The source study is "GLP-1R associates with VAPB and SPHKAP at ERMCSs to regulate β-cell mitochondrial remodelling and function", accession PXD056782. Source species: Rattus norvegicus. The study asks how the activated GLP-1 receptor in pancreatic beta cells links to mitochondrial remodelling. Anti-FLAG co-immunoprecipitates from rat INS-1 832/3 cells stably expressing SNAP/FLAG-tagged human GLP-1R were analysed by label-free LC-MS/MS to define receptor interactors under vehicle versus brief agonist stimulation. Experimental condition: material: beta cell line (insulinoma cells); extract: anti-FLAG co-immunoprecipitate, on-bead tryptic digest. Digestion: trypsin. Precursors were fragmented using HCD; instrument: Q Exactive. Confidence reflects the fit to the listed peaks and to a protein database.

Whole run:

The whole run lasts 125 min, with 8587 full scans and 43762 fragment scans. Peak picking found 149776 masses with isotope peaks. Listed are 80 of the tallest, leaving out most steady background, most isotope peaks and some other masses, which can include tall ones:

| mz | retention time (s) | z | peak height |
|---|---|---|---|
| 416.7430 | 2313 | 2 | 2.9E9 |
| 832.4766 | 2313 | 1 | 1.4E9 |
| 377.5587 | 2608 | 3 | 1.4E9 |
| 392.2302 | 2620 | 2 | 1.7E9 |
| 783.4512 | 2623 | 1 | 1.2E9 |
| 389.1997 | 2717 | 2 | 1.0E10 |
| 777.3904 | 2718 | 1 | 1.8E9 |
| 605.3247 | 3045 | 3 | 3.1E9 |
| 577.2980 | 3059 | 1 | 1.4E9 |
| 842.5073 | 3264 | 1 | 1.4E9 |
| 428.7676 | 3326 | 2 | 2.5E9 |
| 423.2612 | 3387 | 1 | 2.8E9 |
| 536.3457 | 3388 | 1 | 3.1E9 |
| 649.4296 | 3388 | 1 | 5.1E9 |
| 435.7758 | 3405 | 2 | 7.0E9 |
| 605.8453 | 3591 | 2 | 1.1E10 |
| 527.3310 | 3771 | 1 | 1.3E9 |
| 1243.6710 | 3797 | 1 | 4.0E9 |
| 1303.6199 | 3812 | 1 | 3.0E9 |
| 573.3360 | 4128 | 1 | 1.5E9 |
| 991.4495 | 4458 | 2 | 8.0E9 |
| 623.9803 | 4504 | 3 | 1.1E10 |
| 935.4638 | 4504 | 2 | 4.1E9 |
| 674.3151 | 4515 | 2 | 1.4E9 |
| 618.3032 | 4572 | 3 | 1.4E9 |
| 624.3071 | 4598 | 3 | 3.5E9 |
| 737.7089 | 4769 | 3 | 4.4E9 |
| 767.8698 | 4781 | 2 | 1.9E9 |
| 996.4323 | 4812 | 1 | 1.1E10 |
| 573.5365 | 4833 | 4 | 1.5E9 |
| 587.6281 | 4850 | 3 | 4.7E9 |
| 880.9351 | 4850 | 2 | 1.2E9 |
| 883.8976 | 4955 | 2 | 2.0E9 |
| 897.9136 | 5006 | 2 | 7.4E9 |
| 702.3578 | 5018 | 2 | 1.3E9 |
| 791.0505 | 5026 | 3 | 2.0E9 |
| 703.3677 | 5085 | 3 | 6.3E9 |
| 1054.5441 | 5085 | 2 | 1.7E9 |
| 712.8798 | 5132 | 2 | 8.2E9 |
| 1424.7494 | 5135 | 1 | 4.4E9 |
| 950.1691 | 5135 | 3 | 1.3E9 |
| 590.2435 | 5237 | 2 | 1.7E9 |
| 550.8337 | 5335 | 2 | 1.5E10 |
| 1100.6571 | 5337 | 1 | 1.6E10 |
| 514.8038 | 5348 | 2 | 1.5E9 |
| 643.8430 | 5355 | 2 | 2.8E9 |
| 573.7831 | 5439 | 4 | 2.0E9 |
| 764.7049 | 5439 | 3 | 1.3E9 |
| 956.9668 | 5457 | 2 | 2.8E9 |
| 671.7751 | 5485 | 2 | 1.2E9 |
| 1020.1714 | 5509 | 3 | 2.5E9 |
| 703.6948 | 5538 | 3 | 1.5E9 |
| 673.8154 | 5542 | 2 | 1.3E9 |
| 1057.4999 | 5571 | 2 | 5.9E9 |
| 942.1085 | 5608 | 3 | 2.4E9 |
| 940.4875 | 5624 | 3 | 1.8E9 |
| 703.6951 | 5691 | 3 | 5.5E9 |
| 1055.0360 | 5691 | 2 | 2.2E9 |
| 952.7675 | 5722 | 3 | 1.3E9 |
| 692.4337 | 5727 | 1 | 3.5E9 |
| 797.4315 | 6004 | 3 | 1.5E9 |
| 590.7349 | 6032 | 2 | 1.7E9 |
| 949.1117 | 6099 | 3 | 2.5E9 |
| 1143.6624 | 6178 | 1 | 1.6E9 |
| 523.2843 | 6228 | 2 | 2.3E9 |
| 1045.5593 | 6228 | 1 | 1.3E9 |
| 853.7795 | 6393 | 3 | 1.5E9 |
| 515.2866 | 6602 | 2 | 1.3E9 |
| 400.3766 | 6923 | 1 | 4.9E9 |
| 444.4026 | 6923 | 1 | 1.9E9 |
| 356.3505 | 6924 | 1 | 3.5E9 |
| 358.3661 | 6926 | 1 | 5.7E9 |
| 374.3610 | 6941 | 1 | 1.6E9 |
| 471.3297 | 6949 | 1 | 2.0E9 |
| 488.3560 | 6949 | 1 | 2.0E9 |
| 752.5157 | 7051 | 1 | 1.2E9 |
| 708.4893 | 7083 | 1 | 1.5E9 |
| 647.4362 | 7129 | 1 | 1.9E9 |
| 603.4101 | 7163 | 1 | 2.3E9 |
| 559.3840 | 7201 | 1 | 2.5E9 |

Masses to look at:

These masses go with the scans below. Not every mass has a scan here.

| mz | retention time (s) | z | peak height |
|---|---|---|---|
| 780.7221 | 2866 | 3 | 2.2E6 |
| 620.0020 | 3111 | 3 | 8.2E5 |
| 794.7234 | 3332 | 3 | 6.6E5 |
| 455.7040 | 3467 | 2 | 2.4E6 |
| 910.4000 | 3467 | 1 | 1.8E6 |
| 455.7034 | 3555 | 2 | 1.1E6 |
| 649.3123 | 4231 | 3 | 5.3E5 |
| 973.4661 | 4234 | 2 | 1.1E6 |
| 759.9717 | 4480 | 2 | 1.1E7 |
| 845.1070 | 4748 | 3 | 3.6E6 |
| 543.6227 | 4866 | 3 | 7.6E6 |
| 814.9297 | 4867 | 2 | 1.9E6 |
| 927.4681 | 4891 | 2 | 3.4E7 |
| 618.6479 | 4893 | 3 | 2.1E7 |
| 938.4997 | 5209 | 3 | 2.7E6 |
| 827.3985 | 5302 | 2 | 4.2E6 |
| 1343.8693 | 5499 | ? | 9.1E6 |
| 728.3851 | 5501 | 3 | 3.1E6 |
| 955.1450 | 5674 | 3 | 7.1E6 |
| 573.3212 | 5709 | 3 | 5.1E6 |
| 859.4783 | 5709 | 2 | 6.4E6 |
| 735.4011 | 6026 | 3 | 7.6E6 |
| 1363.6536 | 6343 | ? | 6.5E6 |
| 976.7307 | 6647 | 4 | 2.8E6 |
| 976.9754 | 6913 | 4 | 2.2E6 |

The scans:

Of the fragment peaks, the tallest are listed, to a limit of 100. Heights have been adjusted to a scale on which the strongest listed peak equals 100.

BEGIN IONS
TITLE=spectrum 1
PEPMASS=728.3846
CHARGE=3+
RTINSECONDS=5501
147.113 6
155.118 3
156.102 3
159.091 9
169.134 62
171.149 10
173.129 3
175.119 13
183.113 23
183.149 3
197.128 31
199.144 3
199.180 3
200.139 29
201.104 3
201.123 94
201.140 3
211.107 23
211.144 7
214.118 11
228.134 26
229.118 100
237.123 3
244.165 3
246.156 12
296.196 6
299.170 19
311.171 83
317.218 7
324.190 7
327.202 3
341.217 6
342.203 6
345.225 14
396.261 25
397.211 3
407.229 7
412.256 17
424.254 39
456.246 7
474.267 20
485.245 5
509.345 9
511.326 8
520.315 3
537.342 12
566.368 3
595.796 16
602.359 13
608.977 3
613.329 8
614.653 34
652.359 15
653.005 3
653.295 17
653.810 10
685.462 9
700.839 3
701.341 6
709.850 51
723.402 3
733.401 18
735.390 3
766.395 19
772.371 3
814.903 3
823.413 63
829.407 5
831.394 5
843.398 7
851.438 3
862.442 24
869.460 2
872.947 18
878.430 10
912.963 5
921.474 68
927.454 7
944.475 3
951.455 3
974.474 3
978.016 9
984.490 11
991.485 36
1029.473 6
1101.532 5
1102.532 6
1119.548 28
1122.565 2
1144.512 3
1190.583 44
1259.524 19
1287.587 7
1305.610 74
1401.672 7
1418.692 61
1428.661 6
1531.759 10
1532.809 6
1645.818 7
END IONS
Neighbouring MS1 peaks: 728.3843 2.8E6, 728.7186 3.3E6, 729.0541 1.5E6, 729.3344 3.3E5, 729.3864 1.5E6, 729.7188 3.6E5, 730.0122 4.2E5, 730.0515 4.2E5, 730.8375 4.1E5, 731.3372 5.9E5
Proposed sequence: EVIPVNILDAQEEMKEVAR (0.99)
Fragment annotation:
- int PV-CO, 169.134
- y1+, 175.119
- int IP-CO, 183.149
- int PV, 197.128
- int NI-CO, 200.139
- a2+, 201.123
- int NI-CO isotope, 201.140
- b2-H2O+, 211.107
- int IP, 211.144
- int VN, 214.118
- int NI, 228.134
- b2+, 229.118
- y2+, 246.156
- int PVN, 311.171
- b3-H2O+, 324.190
- int VNI, 327.202
- int NIL, 341.217
- b3+, 342.203
- y3+, 345.225
- int IPVN, 424.254
- int NILD, 456.246
- y4+, 474.267
- b5-H2O+, 520.315
- int PVNIL, 537.342
- y10++, 595.796
- y5+, 602.359
- y16+++, 614.653
- b6+, 652.359
- y12-H2O++, 700.839
- y12-NH3++, 701.341
- y12++, 709.850
- y6+, 733.401
- y13++, 766.395
- y14-NH3++, 814.903
- y14++, 823.413
- y7+, 862.442
- y15++, 872.947
- y16-NH3++, 912.963
- y16++, 921.474
- y17++, 978.016
- y8+, 991.485
- y9-H2O+, 1101.532
- y9-H2O+ isotope, 1102.532
- y9+, 1119.548
- y10+, 1190.583
- y11-H2O+, 1287.587
- y11+, 1305.610
- y12-NH3+, 1401.672
- y12+, 1418.692
- y14+, 1645.818

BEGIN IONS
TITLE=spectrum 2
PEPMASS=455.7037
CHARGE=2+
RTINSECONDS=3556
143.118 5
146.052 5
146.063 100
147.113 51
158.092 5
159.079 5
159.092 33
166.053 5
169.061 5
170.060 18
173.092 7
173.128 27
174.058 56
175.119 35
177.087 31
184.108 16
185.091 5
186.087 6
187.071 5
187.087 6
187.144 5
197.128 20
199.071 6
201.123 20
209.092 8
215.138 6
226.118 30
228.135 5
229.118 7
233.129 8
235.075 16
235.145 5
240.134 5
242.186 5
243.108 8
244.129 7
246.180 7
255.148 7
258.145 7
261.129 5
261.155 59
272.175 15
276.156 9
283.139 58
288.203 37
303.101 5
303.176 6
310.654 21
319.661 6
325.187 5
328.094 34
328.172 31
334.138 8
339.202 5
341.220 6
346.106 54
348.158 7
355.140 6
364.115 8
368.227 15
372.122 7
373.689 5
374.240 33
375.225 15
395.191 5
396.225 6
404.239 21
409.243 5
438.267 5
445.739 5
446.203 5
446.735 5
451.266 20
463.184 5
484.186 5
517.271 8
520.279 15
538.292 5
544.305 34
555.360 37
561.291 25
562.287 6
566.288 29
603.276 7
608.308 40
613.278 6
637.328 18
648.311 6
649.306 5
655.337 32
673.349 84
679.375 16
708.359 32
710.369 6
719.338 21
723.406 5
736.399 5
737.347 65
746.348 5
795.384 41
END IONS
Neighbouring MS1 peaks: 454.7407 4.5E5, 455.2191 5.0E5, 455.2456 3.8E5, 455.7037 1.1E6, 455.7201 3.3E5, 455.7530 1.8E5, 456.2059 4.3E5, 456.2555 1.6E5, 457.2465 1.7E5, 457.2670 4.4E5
Proposed sequence: [+42.0106]-MESM[+15.9949]LNK (0.98)
Fragment annotation:
- a1+, 146.063
- y1+, 147.113
- b1+, 174.058
- y2-NH3+, 244.129
- y2+, 261.155
- b2+, 303.101
- int ESM[+15.9949]-H2O, 346.106
- int SM[+15.9949]L, 348.158
- int ESM[+15.9949], 364.115
- b3-H2O+, 372.122
- y3+, 374.240
- y5-CH4SO+, 544.305
- y5+, 608.308
- y6-CH4SO+, 673.349
- y6-H2O+, 719.338
- y6+, 737.347

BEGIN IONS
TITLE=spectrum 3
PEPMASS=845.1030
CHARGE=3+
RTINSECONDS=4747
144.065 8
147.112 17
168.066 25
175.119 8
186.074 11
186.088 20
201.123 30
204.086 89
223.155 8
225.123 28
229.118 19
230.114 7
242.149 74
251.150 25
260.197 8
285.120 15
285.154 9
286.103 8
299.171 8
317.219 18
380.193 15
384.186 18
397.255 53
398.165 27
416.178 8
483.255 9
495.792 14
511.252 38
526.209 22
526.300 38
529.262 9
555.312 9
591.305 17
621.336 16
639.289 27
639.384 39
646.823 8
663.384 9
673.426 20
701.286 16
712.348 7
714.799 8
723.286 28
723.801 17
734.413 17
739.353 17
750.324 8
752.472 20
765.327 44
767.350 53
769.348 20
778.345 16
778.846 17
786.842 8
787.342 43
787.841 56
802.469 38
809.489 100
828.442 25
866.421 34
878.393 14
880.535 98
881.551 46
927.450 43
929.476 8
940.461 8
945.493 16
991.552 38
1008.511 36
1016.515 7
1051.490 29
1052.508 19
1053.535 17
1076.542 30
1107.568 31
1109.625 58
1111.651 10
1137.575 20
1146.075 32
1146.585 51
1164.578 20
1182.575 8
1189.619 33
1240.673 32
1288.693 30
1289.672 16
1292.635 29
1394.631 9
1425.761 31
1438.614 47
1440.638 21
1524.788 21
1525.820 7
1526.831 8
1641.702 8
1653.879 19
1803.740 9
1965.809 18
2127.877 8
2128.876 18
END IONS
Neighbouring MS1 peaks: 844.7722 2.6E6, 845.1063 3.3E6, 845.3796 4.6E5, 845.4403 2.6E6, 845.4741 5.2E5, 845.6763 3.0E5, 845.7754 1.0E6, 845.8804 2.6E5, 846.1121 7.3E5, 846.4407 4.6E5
Proposed sequence: LQGEMAHIQVGQMTQAGLLEHLK picked at isotope +1 (0.80); else LQGEMAHIQVGQ[+0.9840]MTQAGLLEHLK (0.05); else anything else (0.15)
Fragment annotation (first sequence):
- y1+, 147.112
- int QG, 186.088
- int HI-CO, 223.155
- b2-NH3+, 225.123
- int TQ, 230.114
- b2+, 242.149
- int HI, 251.150
- y2+, 260.197
- int QVG, 285.154
- b3+, 299.171
- int LEH, 380.193
- b7++, 384.186
- y3+, 397.255
- y9-H2O++, 495.792
- y4+, 526.300
- y10++, 555.312
- y5+, 639.384
- b12++, 646.823
- b13++, 712.348
- a7+, 739.353
- b7-NH3+, 750.324
- y6+, 752.472
- b7+, 767.350
- y7+, 809.489
- y8+, 880.535
- y9-NH3+, 991.552
- b9+, 1008.511
- b10+, 1107.568
- y10+, 1109.625
- y21-NH3++, 1137.575
- y21++, 1146.075
- b11-H2O+, 1146.585
- b11+, 1164.578
- y11+, 1240.673
- b12+, 1292.635
- y13+, 1425.761

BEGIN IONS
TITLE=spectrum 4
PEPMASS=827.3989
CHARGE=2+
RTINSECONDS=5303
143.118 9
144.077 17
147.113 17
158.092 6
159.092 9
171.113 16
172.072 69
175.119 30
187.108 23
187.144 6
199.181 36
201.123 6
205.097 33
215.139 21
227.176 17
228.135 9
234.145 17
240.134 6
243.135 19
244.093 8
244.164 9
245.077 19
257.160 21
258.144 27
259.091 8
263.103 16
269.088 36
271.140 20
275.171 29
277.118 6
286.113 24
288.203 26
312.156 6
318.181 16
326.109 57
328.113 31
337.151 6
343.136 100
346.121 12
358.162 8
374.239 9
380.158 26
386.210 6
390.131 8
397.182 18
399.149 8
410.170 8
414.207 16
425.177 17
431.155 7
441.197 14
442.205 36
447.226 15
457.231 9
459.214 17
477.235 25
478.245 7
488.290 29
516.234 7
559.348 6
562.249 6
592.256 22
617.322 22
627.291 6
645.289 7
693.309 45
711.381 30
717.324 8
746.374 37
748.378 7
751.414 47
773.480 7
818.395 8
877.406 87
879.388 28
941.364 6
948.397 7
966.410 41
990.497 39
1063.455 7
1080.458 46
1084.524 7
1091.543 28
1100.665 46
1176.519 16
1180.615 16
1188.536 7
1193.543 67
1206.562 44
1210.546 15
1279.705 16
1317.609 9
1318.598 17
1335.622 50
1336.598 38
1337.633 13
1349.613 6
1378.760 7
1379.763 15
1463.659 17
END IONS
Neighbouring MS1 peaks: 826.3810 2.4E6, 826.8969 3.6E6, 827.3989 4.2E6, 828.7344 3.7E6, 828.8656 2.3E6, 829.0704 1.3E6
Proposed sequence: FGIEDTLMEENVQK picked at isotope +1 (0.99)
Fragment annotation:
- y1+, 147.113
- b2+, 205.097
- y2-H2O+, 257.160
- y2-NH3+, 258.144
- y2+, 275.171
- b3+, 318.181
- int EDT-H2O, 328.113
- int EDT, 346.121
- int IED, 358.162
- y3+, 374.239
- int MEE, 390.131
- b4+, 447.226
- y4+, 488.290
- b5+, 562.249
- y5+, 617.322
- b6-H2O+, 645.289
- y6+, 746.374
- prec-NH3++, 818.395
- y7+, 877.406
- y8+, 990.497
- y9+, 1091.543
- y10-H2O+, 1188.536
- y10+, 1206.562
- y11-H2O+, 1317.609
- y11-NH3+, 1318.598
- y11+, 1335.622

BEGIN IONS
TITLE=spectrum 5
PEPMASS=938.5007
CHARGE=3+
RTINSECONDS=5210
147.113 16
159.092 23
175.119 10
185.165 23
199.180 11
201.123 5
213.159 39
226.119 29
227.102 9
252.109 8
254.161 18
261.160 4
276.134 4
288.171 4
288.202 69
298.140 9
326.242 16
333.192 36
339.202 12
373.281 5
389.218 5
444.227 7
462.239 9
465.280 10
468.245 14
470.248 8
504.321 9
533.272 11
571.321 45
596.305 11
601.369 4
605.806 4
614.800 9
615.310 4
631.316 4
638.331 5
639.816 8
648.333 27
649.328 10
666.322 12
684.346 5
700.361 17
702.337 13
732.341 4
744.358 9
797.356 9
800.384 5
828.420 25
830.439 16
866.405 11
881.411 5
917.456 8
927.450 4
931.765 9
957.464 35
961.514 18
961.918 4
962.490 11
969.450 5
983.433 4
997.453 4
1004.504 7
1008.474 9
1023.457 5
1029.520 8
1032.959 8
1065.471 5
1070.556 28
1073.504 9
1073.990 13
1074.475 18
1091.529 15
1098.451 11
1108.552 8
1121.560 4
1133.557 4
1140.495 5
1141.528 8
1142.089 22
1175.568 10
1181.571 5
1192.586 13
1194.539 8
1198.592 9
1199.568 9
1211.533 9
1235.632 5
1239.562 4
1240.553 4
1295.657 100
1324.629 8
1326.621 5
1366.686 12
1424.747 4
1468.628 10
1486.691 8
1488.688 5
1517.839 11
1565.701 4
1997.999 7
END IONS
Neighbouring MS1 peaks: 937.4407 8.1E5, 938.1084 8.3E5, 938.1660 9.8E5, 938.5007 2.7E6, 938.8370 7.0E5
Proposed sequence: IVIFQSKPEIQYAPQLEQEPADLR picked at isotope +1 (0.99)
Fragment annotation:
- y1+, 175.119
- a2+, 185.165
- b2+, 213.159
- y2+, 288.202
- int EPA, 298.140
- b3+, 326.242
- int PQL, 339.202
- int IFQ, 389.218
- int PEIQ, 468.245
- y5+, 571.321
- int PQLEQ, 596.305
- b5+, 601.369
- y11-NH3++, 639.816
- y11++, 648.333
- y6+, 700.361
- y7+, 828.420
- y8+, 957.464
- y9+, 1070.556
- y10-NH3+, 1181.571
- y10+, 1198.592
- y11+, 1295.657
- y12+, 1366.686
- b13+, 1517.839

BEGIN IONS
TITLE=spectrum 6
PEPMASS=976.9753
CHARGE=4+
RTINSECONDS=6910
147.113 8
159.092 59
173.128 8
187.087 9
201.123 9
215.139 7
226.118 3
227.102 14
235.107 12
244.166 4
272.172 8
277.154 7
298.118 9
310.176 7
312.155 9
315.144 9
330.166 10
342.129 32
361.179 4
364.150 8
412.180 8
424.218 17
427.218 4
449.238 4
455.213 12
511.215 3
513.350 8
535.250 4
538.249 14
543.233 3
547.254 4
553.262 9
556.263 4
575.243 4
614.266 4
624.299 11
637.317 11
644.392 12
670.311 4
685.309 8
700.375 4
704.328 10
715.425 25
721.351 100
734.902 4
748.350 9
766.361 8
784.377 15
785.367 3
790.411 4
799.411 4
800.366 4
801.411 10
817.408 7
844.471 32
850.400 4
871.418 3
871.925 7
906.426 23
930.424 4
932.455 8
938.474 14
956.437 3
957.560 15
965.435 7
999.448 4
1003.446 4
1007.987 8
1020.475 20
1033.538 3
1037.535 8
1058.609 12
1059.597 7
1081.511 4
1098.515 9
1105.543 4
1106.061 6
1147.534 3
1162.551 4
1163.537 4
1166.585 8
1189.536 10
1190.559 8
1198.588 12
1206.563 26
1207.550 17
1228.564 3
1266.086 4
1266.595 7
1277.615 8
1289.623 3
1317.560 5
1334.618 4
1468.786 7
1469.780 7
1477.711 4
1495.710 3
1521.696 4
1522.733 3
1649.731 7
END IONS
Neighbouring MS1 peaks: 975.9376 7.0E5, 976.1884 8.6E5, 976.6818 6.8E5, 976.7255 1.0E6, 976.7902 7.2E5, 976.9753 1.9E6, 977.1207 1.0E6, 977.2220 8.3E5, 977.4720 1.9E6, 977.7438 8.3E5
Proposed sequence: N[+0.9840]GICEVLYAAAWICGEFSEHLQGPQQTLEAMLRPK picked at isotope +1 (0.45); else NGICEVLYAAAWICGEFSEHLQ[+0.9840]GPQQTLEAMLRPK picked at isotope +1 (0.35); else anything else (0.20)
Fragment annotation (first sequence):
- y1+, 147.113
- imm W, 159.092
- y2+, 244.166
- int EFS, 364.150
- y4+, 513.350
- y5+, 644.392
- y6+, 715.425
- y13++, 734.902
- y14-NH3++, 790.411
- y21+++, 799.411
- y7+, 844.471
- y8+, 957.560
- y9+, 1058.609
- y21++, 1198.588
- y13+, 1468.786
- y13+ isotope, 1469.780
- b28-H2O++, 1521.696

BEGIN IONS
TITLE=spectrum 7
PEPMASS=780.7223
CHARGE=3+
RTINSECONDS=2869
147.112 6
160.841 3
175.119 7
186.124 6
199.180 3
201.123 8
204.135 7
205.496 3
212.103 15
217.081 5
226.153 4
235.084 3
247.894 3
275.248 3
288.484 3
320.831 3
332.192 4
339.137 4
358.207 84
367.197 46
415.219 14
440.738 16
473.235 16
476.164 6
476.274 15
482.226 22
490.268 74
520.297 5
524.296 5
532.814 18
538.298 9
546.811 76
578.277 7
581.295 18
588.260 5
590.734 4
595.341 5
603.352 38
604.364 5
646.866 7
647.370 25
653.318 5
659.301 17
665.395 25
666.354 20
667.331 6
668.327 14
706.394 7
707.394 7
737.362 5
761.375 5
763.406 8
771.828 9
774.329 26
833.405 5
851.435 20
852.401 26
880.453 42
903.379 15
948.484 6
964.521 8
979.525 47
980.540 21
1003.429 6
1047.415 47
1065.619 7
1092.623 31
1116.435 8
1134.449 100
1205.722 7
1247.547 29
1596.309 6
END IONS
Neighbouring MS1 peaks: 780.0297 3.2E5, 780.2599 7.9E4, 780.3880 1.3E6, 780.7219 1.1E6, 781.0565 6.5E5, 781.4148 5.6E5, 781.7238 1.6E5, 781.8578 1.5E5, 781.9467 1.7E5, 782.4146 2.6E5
Proposed sequence: KPARPNSEVLLSGSEDADDPNK picked at isotope +1 (0.99)
Fragment annotation:
- y1+, 147.112
- int LS, 201.123
- int PN, 212.103
- int SE, 217.081
- b2+, 226.153
- y3+, 358.207
- b8++, 440.738
- y4+, 473.235
- b9++, 490.268
- b10-NH3++, 538.298
- b10++, 546.811
- y5+, 588.260
- b11++, 603.352
- b12++, 646.866
- b6-NH3+, 647.370
- y6+, 659.301
- y7+, 774.329
- b8+, 880.453
- y8+, 903.379
- b9+, 979.525
- y10+, 1047.415
- b10+, 1092.623
- y11-H2O+, 1116.435
- y11+, 1134.449
- b11+, 1205.722
- y12+, 1247.547

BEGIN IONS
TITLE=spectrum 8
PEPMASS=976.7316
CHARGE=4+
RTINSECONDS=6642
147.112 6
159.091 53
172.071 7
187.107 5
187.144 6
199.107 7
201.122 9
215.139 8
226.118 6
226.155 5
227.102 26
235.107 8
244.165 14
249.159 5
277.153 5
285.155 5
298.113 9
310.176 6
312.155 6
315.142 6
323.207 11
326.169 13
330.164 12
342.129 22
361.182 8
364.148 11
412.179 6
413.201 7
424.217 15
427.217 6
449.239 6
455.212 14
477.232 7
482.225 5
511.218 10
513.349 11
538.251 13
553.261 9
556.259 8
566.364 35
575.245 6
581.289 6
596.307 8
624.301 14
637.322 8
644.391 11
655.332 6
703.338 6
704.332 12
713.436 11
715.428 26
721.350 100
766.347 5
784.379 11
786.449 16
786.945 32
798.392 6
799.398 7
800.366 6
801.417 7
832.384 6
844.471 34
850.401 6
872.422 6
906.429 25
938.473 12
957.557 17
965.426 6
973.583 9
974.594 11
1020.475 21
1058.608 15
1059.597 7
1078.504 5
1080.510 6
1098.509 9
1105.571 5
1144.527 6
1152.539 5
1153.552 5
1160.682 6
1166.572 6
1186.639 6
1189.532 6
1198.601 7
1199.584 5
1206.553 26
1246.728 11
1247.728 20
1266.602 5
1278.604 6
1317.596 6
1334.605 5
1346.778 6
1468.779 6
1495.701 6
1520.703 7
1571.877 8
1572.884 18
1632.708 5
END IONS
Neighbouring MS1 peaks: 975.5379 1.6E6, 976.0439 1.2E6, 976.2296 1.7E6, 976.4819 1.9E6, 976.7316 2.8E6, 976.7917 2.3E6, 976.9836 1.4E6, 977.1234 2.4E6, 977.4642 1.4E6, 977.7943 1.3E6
Proposed sequence: NGICEVLYAAAWICGEFSEHLQGPQQTLEAMLRPK picked at isotope +1 (0.90)
Fragment annotation:
- y1+, 147.112
- imm W, 159.091
- b2+, 172.071
- y2-H2O+, 226.155
- y2+, 244.165
- b3+, 285.155
- int EFS, 364.148
- y4+, 513.349
- y5+, 644.391
- y6+, 715.428
- y21+++, 799.398
- y7+, 844.471
- y8+, 957.557
- y9+, 1058.608
- y19++, 1105.571
- y21++, 1198.601
- y13+, 1468.779

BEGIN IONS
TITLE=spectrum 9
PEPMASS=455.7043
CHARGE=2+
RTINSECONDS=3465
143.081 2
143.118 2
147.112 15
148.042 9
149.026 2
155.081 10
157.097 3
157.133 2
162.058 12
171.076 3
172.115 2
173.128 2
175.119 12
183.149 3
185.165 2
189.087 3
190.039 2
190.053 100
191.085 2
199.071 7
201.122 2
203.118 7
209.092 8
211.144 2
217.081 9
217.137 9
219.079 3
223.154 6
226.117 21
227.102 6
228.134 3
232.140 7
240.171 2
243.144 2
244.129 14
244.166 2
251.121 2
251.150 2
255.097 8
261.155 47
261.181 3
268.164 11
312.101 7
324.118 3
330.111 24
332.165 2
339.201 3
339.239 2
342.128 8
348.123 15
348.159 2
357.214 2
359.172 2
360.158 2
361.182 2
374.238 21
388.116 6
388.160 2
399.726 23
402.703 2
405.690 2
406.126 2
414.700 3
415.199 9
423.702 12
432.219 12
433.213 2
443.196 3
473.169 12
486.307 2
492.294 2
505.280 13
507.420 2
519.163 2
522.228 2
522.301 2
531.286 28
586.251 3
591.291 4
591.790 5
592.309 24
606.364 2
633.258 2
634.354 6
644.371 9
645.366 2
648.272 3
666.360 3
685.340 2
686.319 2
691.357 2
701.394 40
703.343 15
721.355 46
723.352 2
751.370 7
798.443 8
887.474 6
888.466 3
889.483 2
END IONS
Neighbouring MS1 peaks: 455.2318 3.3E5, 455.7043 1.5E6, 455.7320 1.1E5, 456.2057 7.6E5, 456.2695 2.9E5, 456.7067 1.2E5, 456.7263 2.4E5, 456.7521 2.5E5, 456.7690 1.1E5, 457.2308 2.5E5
Same precursor as scan 2, but 2 min earlier. A modification may sit on another residue here, which would move the fragments between the two sites. Shared peaks include scan 2's y1+, y2+ and y3+.
Proposed sequence: [+42.0106]-M[+15.9949]ESMLNK (0.99)
Fragment annotation:
- y1+, 147.112
- a1+, 162.058
- b1+, 190.053
- y2-H2O+, 243.144
- y2-NH3+, 244.129
- b2-CH4SO+, 255.097
- y2+, 261.155
- int ESM-H2O, 330.111
- int SML, 332.165
- b3-CH4SO+, 342.128
- int ESM, 348.123
- y3-NH3+, 357.214
- int MLN, 359.172
- y6++, 361.182
- y3+, 374.238
- b3-H2O+, 388.116
- b3+, 406.126
- prec-CH4SO++, 423.702
- b4-CH4SO+, 473.169
- y4+, 505.280
- b4-H2O+, 519.163
- b5-CH4SO+, 586.251
- y5+, 592.309
- y6-H2O+, 703.343
- y6+, 721.355

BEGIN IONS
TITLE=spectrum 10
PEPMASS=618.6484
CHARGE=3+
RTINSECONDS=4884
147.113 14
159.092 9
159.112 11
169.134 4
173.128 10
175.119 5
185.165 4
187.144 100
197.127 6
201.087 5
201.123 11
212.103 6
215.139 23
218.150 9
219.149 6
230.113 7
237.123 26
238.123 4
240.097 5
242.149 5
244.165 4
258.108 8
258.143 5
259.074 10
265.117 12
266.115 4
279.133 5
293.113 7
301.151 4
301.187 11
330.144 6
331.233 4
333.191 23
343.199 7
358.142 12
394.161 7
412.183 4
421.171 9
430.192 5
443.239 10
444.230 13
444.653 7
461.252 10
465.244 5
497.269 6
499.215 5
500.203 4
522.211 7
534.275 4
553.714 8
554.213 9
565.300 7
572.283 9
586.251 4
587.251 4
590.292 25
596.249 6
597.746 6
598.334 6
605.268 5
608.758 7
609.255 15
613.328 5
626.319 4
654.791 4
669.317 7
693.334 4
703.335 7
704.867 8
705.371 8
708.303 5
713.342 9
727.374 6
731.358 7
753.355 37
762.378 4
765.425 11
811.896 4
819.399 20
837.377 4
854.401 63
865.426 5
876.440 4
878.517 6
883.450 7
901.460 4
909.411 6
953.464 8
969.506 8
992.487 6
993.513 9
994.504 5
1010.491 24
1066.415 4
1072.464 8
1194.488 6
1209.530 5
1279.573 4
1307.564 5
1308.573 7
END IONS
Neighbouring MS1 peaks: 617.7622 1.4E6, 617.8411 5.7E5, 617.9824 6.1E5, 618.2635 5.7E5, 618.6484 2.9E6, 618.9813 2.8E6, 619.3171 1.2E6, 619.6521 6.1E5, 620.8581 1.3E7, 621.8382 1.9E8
Proposed sequence: TIQTAESLGVTYEQWK (0.99)
Fragment annotation:
- y1+, 147.113
- imm W, 159.092
- int SL-CO, 173.128
- a2+, 187.144
- b2-H2O+, 197.127
- int AE, 201.087
- int SL, 201.123
- int QT-H2O, 212.103
- b2+, 215.139
- int QT, 230.113
- int TY-CO, 237.123
- int EQ-H2O, 240.097
- int IQ, 242.149
- int EQ, 258.108
- int SLG, 258.143
- int TY, 265.117
- int YE, 293.113
- int QTA, 301.151
- y2+, 333.191
- b3+, 343.199
- int TYE, 394.161
- int YEQ, 421.171
- int QTAE, 430.192
- y3-H2O+, 443.239
- y3+, 461.252
- b5-H2O+, 497.269
- y4-H2O+, 572.283
- y4+, 590.292
- b6-H2O+, 626.319
- b7-H2O+, 713.342
- b7+, 731.358
- y5+, 753.355
- y6-NH3+, 837.377
- y6+, 854.401
- b9-H2O+, 883.450
- b9+, 901.460
- y7+, 953.464
- y8-H2O+, 992.487
- y8+, 1010.491

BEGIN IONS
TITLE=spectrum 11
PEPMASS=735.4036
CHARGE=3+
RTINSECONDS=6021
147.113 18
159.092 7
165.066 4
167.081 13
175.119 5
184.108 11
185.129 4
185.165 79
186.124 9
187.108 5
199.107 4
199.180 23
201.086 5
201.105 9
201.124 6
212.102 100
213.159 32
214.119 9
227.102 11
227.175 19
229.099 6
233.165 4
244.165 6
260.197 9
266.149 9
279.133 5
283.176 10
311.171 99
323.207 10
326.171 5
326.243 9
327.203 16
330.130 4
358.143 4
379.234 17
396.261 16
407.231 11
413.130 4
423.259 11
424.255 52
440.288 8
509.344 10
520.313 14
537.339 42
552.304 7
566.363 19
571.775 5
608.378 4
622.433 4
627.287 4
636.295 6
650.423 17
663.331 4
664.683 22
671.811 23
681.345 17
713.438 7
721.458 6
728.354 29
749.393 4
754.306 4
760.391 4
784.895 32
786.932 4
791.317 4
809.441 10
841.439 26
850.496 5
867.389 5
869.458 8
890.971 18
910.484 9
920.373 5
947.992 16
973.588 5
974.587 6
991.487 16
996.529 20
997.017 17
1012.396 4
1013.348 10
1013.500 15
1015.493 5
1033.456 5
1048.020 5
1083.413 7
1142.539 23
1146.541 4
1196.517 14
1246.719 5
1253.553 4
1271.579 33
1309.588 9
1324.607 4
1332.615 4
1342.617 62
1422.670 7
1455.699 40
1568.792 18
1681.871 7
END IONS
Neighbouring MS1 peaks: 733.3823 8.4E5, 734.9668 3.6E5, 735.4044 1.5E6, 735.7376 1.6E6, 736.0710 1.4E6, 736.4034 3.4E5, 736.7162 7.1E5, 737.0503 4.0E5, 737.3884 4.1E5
Proposed sequence: VLPNVLLIAEECTKEEYIK (0.99)
Fragment annotation:
- y1+, 147.113
- int PN-CO, 184.108
- int IA, 185.129
- a2+, 185.165
- int NV-CO, 186.124
- int LL-CO, 199.180
- int AE, 201.086
- int PN, 212.102
- b2+, 213.159
- int NV, 214.119
- int LL, 227.175
- y2+, 260.197
- int PNV, 311.171
- int VLL, 326.243
- int NVL, 327.203
- int AEE, 330.130
- a4+, 396.261
- b4-NH3+, 407.231
- y3+, 423.259
- b4+, 424.255
- int NVLL, 440.288
- int PNVLL, 537.339
- y4+, 552.304
- y9++, 571.775
- y10-H2O++, 627.287
- y10++, 636.295
- int PNVLLI, 650.423
- y5-H2O+, 663.331
- y17+++, 664.683
- y11++, 671.811
- y5+, 681.345
- y12++, 728.354
- y13++, 784.895
- y6+, 809.441
- y14++, 841.439
- y15++, 890.971
- y7+, 910.484
- y16++, 947.992
- y17++, 996.529
- y8+, 1013.500
- y9+, 1142.539
- y10+, 1271.579
- y11-H2O+, 1324.607
- y11+, 1342.617
- y12+, 1455.699
- y13+, 1568.792
- y14+, 1681.871

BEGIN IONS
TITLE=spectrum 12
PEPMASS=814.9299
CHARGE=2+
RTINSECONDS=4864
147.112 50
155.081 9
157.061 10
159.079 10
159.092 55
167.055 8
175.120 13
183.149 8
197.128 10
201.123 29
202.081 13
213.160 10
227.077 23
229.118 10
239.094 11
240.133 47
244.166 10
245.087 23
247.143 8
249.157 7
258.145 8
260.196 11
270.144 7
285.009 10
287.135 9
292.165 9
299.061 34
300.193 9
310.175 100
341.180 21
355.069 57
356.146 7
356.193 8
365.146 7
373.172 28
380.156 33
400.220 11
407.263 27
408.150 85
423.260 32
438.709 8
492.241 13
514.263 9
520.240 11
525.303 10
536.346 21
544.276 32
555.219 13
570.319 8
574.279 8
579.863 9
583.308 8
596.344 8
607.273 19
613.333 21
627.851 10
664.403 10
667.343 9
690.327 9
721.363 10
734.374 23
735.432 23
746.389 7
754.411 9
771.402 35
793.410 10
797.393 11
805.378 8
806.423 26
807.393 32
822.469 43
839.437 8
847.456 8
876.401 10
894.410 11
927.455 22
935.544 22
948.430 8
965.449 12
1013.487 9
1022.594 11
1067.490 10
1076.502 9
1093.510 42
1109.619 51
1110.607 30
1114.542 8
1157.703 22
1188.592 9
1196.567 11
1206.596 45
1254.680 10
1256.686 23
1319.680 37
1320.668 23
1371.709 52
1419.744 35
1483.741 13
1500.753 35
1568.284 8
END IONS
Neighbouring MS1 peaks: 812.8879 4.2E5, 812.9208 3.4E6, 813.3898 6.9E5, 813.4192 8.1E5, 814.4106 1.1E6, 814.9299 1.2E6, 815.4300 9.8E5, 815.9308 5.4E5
Proposed sequence: KEDFSSLSAQLLYK (0.99)
Fragment annotation:
- y1+, 147.112
- int SL, 201.123
- b2-H2O+, 240.133
- b2+, 258.145
- int SAQ, 287.135
- y2-H2O+, 292.165
- y2+, 310.175
- b3-NH3+, 356.146
- b3+, 373.172
- int LSAQ, 400.220
- y3+, 423.260
- b8-H2O++, 438.709
- a4+, 492.241
- b4+, 520.240
- y4+, 536.346
- b5+, 607.273
- y5+, 664.403
- y6+, 735.432
- prec-NH3++, 806.423
- b7+, 807.393
- y7+, 822.469
- b8-H2O+, 876.401
- b8+, 894.410
- y8+, 935.544
- b9-NH3+, 948.430
- b9+, 965.449
- y9+, 1022.594
- b10-NH3+, 1076.502
- b10+, 1093.510
- y10+, 1109.619
- b11-H2O+, 1188.592
- b11+, 1206.596
- y11+, 1256.686
- b12+, 1319.680
- y12+, 1371.709
- y13-NH3+, 1483.741
- y13+, 1500.753

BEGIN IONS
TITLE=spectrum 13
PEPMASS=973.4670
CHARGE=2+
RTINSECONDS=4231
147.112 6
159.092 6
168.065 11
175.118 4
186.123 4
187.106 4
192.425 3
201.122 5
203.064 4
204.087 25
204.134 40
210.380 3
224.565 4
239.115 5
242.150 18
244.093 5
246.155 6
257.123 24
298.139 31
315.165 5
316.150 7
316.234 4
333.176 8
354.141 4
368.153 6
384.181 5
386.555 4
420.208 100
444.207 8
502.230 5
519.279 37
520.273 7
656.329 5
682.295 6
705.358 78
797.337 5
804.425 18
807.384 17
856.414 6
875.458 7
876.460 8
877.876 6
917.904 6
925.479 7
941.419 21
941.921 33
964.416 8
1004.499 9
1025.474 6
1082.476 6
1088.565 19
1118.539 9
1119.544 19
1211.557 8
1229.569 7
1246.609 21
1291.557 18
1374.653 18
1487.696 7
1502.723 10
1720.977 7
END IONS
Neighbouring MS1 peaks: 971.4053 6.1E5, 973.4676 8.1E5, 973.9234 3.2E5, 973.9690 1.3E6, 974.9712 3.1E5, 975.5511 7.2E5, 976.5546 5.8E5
Proposed sequence: DSIQQQQNEAVWVSEGK (0.99)
Fragment annotation:
- y1+, 147.112
- imm W, 159.092
- y2-H2O+, 186.123
- y2-NH3+, 187.106
- int SI, 201.122
- b2+, 203.064
- y2+, 204.134
- int IQ, 242.150
- int NE, 244.093
- int QQ, 257.123
- b3-H2O+, 298.139
- y3-H2O+, 315.165
- b3+, 316.150
- y3+, 333.176
- y4+, 420.208
- b4+, 444.207
- int WVSE, 502.230
- y5+, 519.279
- y6+, 705.358
- y7+, 804.425
- y14-NH3++, 807.384
- y8+, 875.458
- y8+ isotope, 876.460
- y9+, 1004.499
- y10+, 1118.539
- y11-NH3+, 1229.569
- y11+, 1246.609
- y12+, 1374.653
- y13+, 1502.723

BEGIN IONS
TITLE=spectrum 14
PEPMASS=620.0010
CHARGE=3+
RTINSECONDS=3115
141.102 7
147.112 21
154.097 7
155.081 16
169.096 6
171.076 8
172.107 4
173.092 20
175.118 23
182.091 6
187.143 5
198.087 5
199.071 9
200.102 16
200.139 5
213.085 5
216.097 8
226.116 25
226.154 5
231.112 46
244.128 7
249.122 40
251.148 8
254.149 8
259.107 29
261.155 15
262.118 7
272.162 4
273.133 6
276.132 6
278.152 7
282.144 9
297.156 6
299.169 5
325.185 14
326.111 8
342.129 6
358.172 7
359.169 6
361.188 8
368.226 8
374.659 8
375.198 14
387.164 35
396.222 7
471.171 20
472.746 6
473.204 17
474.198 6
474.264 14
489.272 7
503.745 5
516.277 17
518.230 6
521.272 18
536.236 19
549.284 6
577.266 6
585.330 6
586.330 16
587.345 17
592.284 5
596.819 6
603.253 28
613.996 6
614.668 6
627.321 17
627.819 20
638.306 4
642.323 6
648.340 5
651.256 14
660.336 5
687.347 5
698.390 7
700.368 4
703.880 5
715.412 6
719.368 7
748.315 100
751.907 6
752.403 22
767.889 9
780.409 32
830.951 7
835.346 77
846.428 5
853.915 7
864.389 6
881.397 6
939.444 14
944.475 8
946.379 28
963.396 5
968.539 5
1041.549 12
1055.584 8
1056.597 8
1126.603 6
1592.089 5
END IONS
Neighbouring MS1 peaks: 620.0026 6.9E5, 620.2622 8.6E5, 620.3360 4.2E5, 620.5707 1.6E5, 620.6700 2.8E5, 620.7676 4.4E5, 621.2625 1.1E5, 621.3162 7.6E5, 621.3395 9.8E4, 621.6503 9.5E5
Proposed sequence: QAVGPGGVHSGPVQIVNNK (0.99)
Fragment annotation:
- y1+, 147.112
- a2+, 172.107
- b2-H2O+, 182.091
- b2+, 200.102
- y2-NH3+, 244.128
- int VGP, 254.149
- y2+, 261.155
- b3-NH3+, 282.144
- b3+, 299.169
- int PVQ, 325.185
- y3-NH3+, 358.172
- y3+, 375.198
- y4+, 474.264
- b7-H2O+, 549.284
- y5+, 587.345
- y11++, 596.819
- prec-H2O+++, 613.996
- b14-H2O++, 627.321
- b14-NH3++, 627.819
- b8-H2O+, 648.340
- y6-NH3+, 698.390
- y6+, 715.412
- y15++, 751.907
- y16++, 780.409
- y9+, 968.539
- y10+, 1055.584

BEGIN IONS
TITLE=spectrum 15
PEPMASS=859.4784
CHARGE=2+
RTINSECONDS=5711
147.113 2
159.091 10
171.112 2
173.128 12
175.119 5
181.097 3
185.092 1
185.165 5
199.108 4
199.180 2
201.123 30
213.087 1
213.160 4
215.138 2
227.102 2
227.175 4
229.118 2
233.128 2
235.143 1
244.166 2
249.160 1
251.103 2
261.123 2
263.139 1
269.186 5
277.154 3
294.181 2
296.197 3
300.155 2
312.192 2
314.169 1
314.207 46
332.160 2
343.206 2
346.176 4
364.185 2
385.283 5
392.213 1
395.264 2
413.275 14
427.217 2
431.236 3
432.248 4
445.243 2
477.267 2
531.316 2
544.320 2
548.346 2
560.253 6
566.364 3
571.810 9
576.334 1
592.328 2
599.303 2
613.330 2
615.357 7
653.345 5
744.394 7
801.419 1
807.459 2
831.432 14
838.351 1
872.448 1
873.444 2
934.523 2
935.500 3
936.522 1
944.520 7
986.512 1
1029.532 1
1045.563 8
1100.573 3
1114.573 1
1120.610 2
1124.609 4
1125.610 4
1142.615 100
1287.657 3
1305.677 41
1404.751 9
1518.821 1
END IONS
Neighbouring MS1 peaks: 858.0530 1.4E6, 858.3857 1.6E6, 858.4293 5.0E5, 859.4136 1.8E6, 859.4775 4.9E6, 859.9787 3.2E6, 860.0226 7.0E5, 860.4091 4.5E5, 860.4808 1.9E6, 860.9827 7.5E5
Proposed sequence: SLLVYPTLSEALQQR (0.99)
Fragment annotation:
- int PT-CO, 171.112
- a2+, 173.128
- y1+, 175.119
- int PT-H2O, 181.097
- int LV-CO, 185.165
- int PT, 199.108
- int LL-CO, 199.180
- b2+, 201.123
- int LV, 213.160
- int TL, 215.138
- int LL, 227.175
- int YP-CO, 233.128
- int VY-CO, 235.143
- int YP, 261.123
- int VY, 263.139
- int PTL-H2O, 294.181
- b3-H2O+, 296.197
- int PTL, 312.192
- int EAL, 314.169
- b3+, 314.207
- a4+, 385.283
- b4-H2O+, 395.264
- b4+, 413.275
- y3+, 431.236
- y4+, 544.320
- a5+, 548.346
- y10++, 571.810
- b5+, 576.334
- int PTLSEA, 599.303
- y5+, 615.357
- y11++, 653.345
- y6+, 744.394
- y7+, 831.432
- y8+, 944.520
- y9+, 1045.563
- y10-H2O+, 1124.609
- y10-H2O+ isotope, 1125.610
- y10+, 1142.615
- y11-H2O+, 1287.657
- y11+, 1305.677
- y12+, 1404.751

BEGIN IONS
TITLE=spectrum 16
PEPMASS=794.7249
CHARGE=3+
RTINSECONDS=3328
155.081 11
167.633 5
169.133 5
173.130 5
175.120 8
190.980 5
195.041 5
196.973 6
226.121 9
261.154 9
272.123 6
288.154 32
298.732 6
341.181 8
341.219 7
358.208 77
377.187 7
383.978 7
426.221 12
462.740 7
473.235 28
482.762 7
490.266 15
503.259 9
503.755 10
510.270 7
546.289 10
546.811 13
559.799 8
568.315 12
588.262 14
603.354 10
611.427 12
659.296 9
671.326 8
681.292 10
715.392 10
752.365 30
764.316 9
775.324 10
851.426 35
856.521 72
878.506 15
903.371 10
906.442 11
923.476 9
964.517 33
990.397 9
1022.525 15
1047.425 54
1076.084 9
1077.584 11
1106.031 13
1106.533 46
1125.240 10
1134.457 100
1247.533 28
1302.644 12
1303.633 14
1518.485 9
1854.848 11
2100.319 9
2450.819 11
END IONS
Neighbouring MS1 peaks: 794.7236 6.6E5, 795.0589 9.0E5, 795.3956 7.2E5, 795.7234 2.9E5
Proposed sequence: [+43.0058]-KPARPNSEVLLSGSEDADDPNK (0.85); else anything else (0.15)
Fragment annotation:
- y2+, 261.154
- y3-NH3+, 341.181
- y3+, 358.208
- y4+, 473.235
- b9-NH3++, 503.259
- b10-NH3++, 559.799
- b10++, 568.315
- y5+, 588.262
- y6+, 659.296
- y8+, 903.371
- b8-NH3+, 906.442
- b8+, 923.476
- y9+, 990.397
- b9+, 1022.525
- y10+, 1047.425
- y21++, 1106.031
- y11+, 1134.457
- y12+, 1247.533

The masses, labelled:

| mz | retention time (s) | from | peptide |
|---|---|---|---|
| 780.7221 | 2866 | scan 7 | KPARPNSEVLLSGSEDADDPNK picked at isotope +1 |
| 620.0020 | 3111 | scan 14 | QAVGPGGVHSGPVQIVNNK |
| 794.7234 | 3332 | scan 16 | [+43.0058]-KPARPNSEVLLSGSEDADDPNK |
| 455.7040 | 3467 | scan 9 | [+42.0106]-M[+15.9949]ESMLNK |
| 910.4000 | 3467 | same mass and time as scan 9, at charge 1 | [+42.0106]-M[+15.9949]ESMLNK |
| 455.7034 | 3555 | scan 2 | [+42.0106]-MESM[+15.9949]LNK |
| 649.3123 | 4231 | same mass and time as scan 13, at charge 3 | DSIQQQQNEAVWVSEGK |
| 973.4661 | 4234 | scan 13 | DSIQQQQNEAVWVSEGK |
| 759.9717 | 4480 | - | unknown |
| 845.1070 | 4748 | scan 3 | LQGEMAHIQVGQMTQAGLLEHLK picked at isotope +1 (uncertain) |
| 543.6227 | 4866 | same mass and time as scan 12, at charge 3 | KEDFSSLSAQLLYK |
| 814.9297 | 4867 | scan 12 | KEDFSSLSAQLLYK |
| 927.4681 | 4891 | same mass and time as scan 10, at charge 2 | TIQTAESLGVTYEQWK |
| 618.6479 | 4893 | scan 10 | TIQTAESLGVTYEQWK |
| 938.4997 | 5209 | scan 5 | IVIFQSKPEIQYAPQLEQEPADLR picked at isotope +1 |
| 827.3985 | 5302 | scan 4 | FGIEDTLMEENVQK picked at isotope +1 |
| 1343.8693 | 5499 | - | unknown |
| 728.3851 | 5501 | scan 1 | EVIPVNILDAQEEMKEVAR |
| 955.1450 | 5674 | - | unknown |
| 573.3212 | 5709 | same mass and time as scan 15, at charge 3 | SLLVYPTLSEALQQR |
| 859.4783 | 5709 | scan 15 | SLLVYPTLSEALQQR |
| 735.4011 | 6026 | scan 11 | VLPNVLLIAEECTKEEYIK |
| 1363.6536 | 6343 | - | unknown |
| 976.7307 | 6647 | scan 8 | NGICEVLYAAAWICGEFSEHLQGPQQTLEAMLRPK picked at isotope +1 |
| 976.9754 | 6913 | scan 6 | N[+0.9840]GICEVLYAAAWICGEFSEHLQGPQQTLEAMLRPK picked at isotope +1 (only a guess) |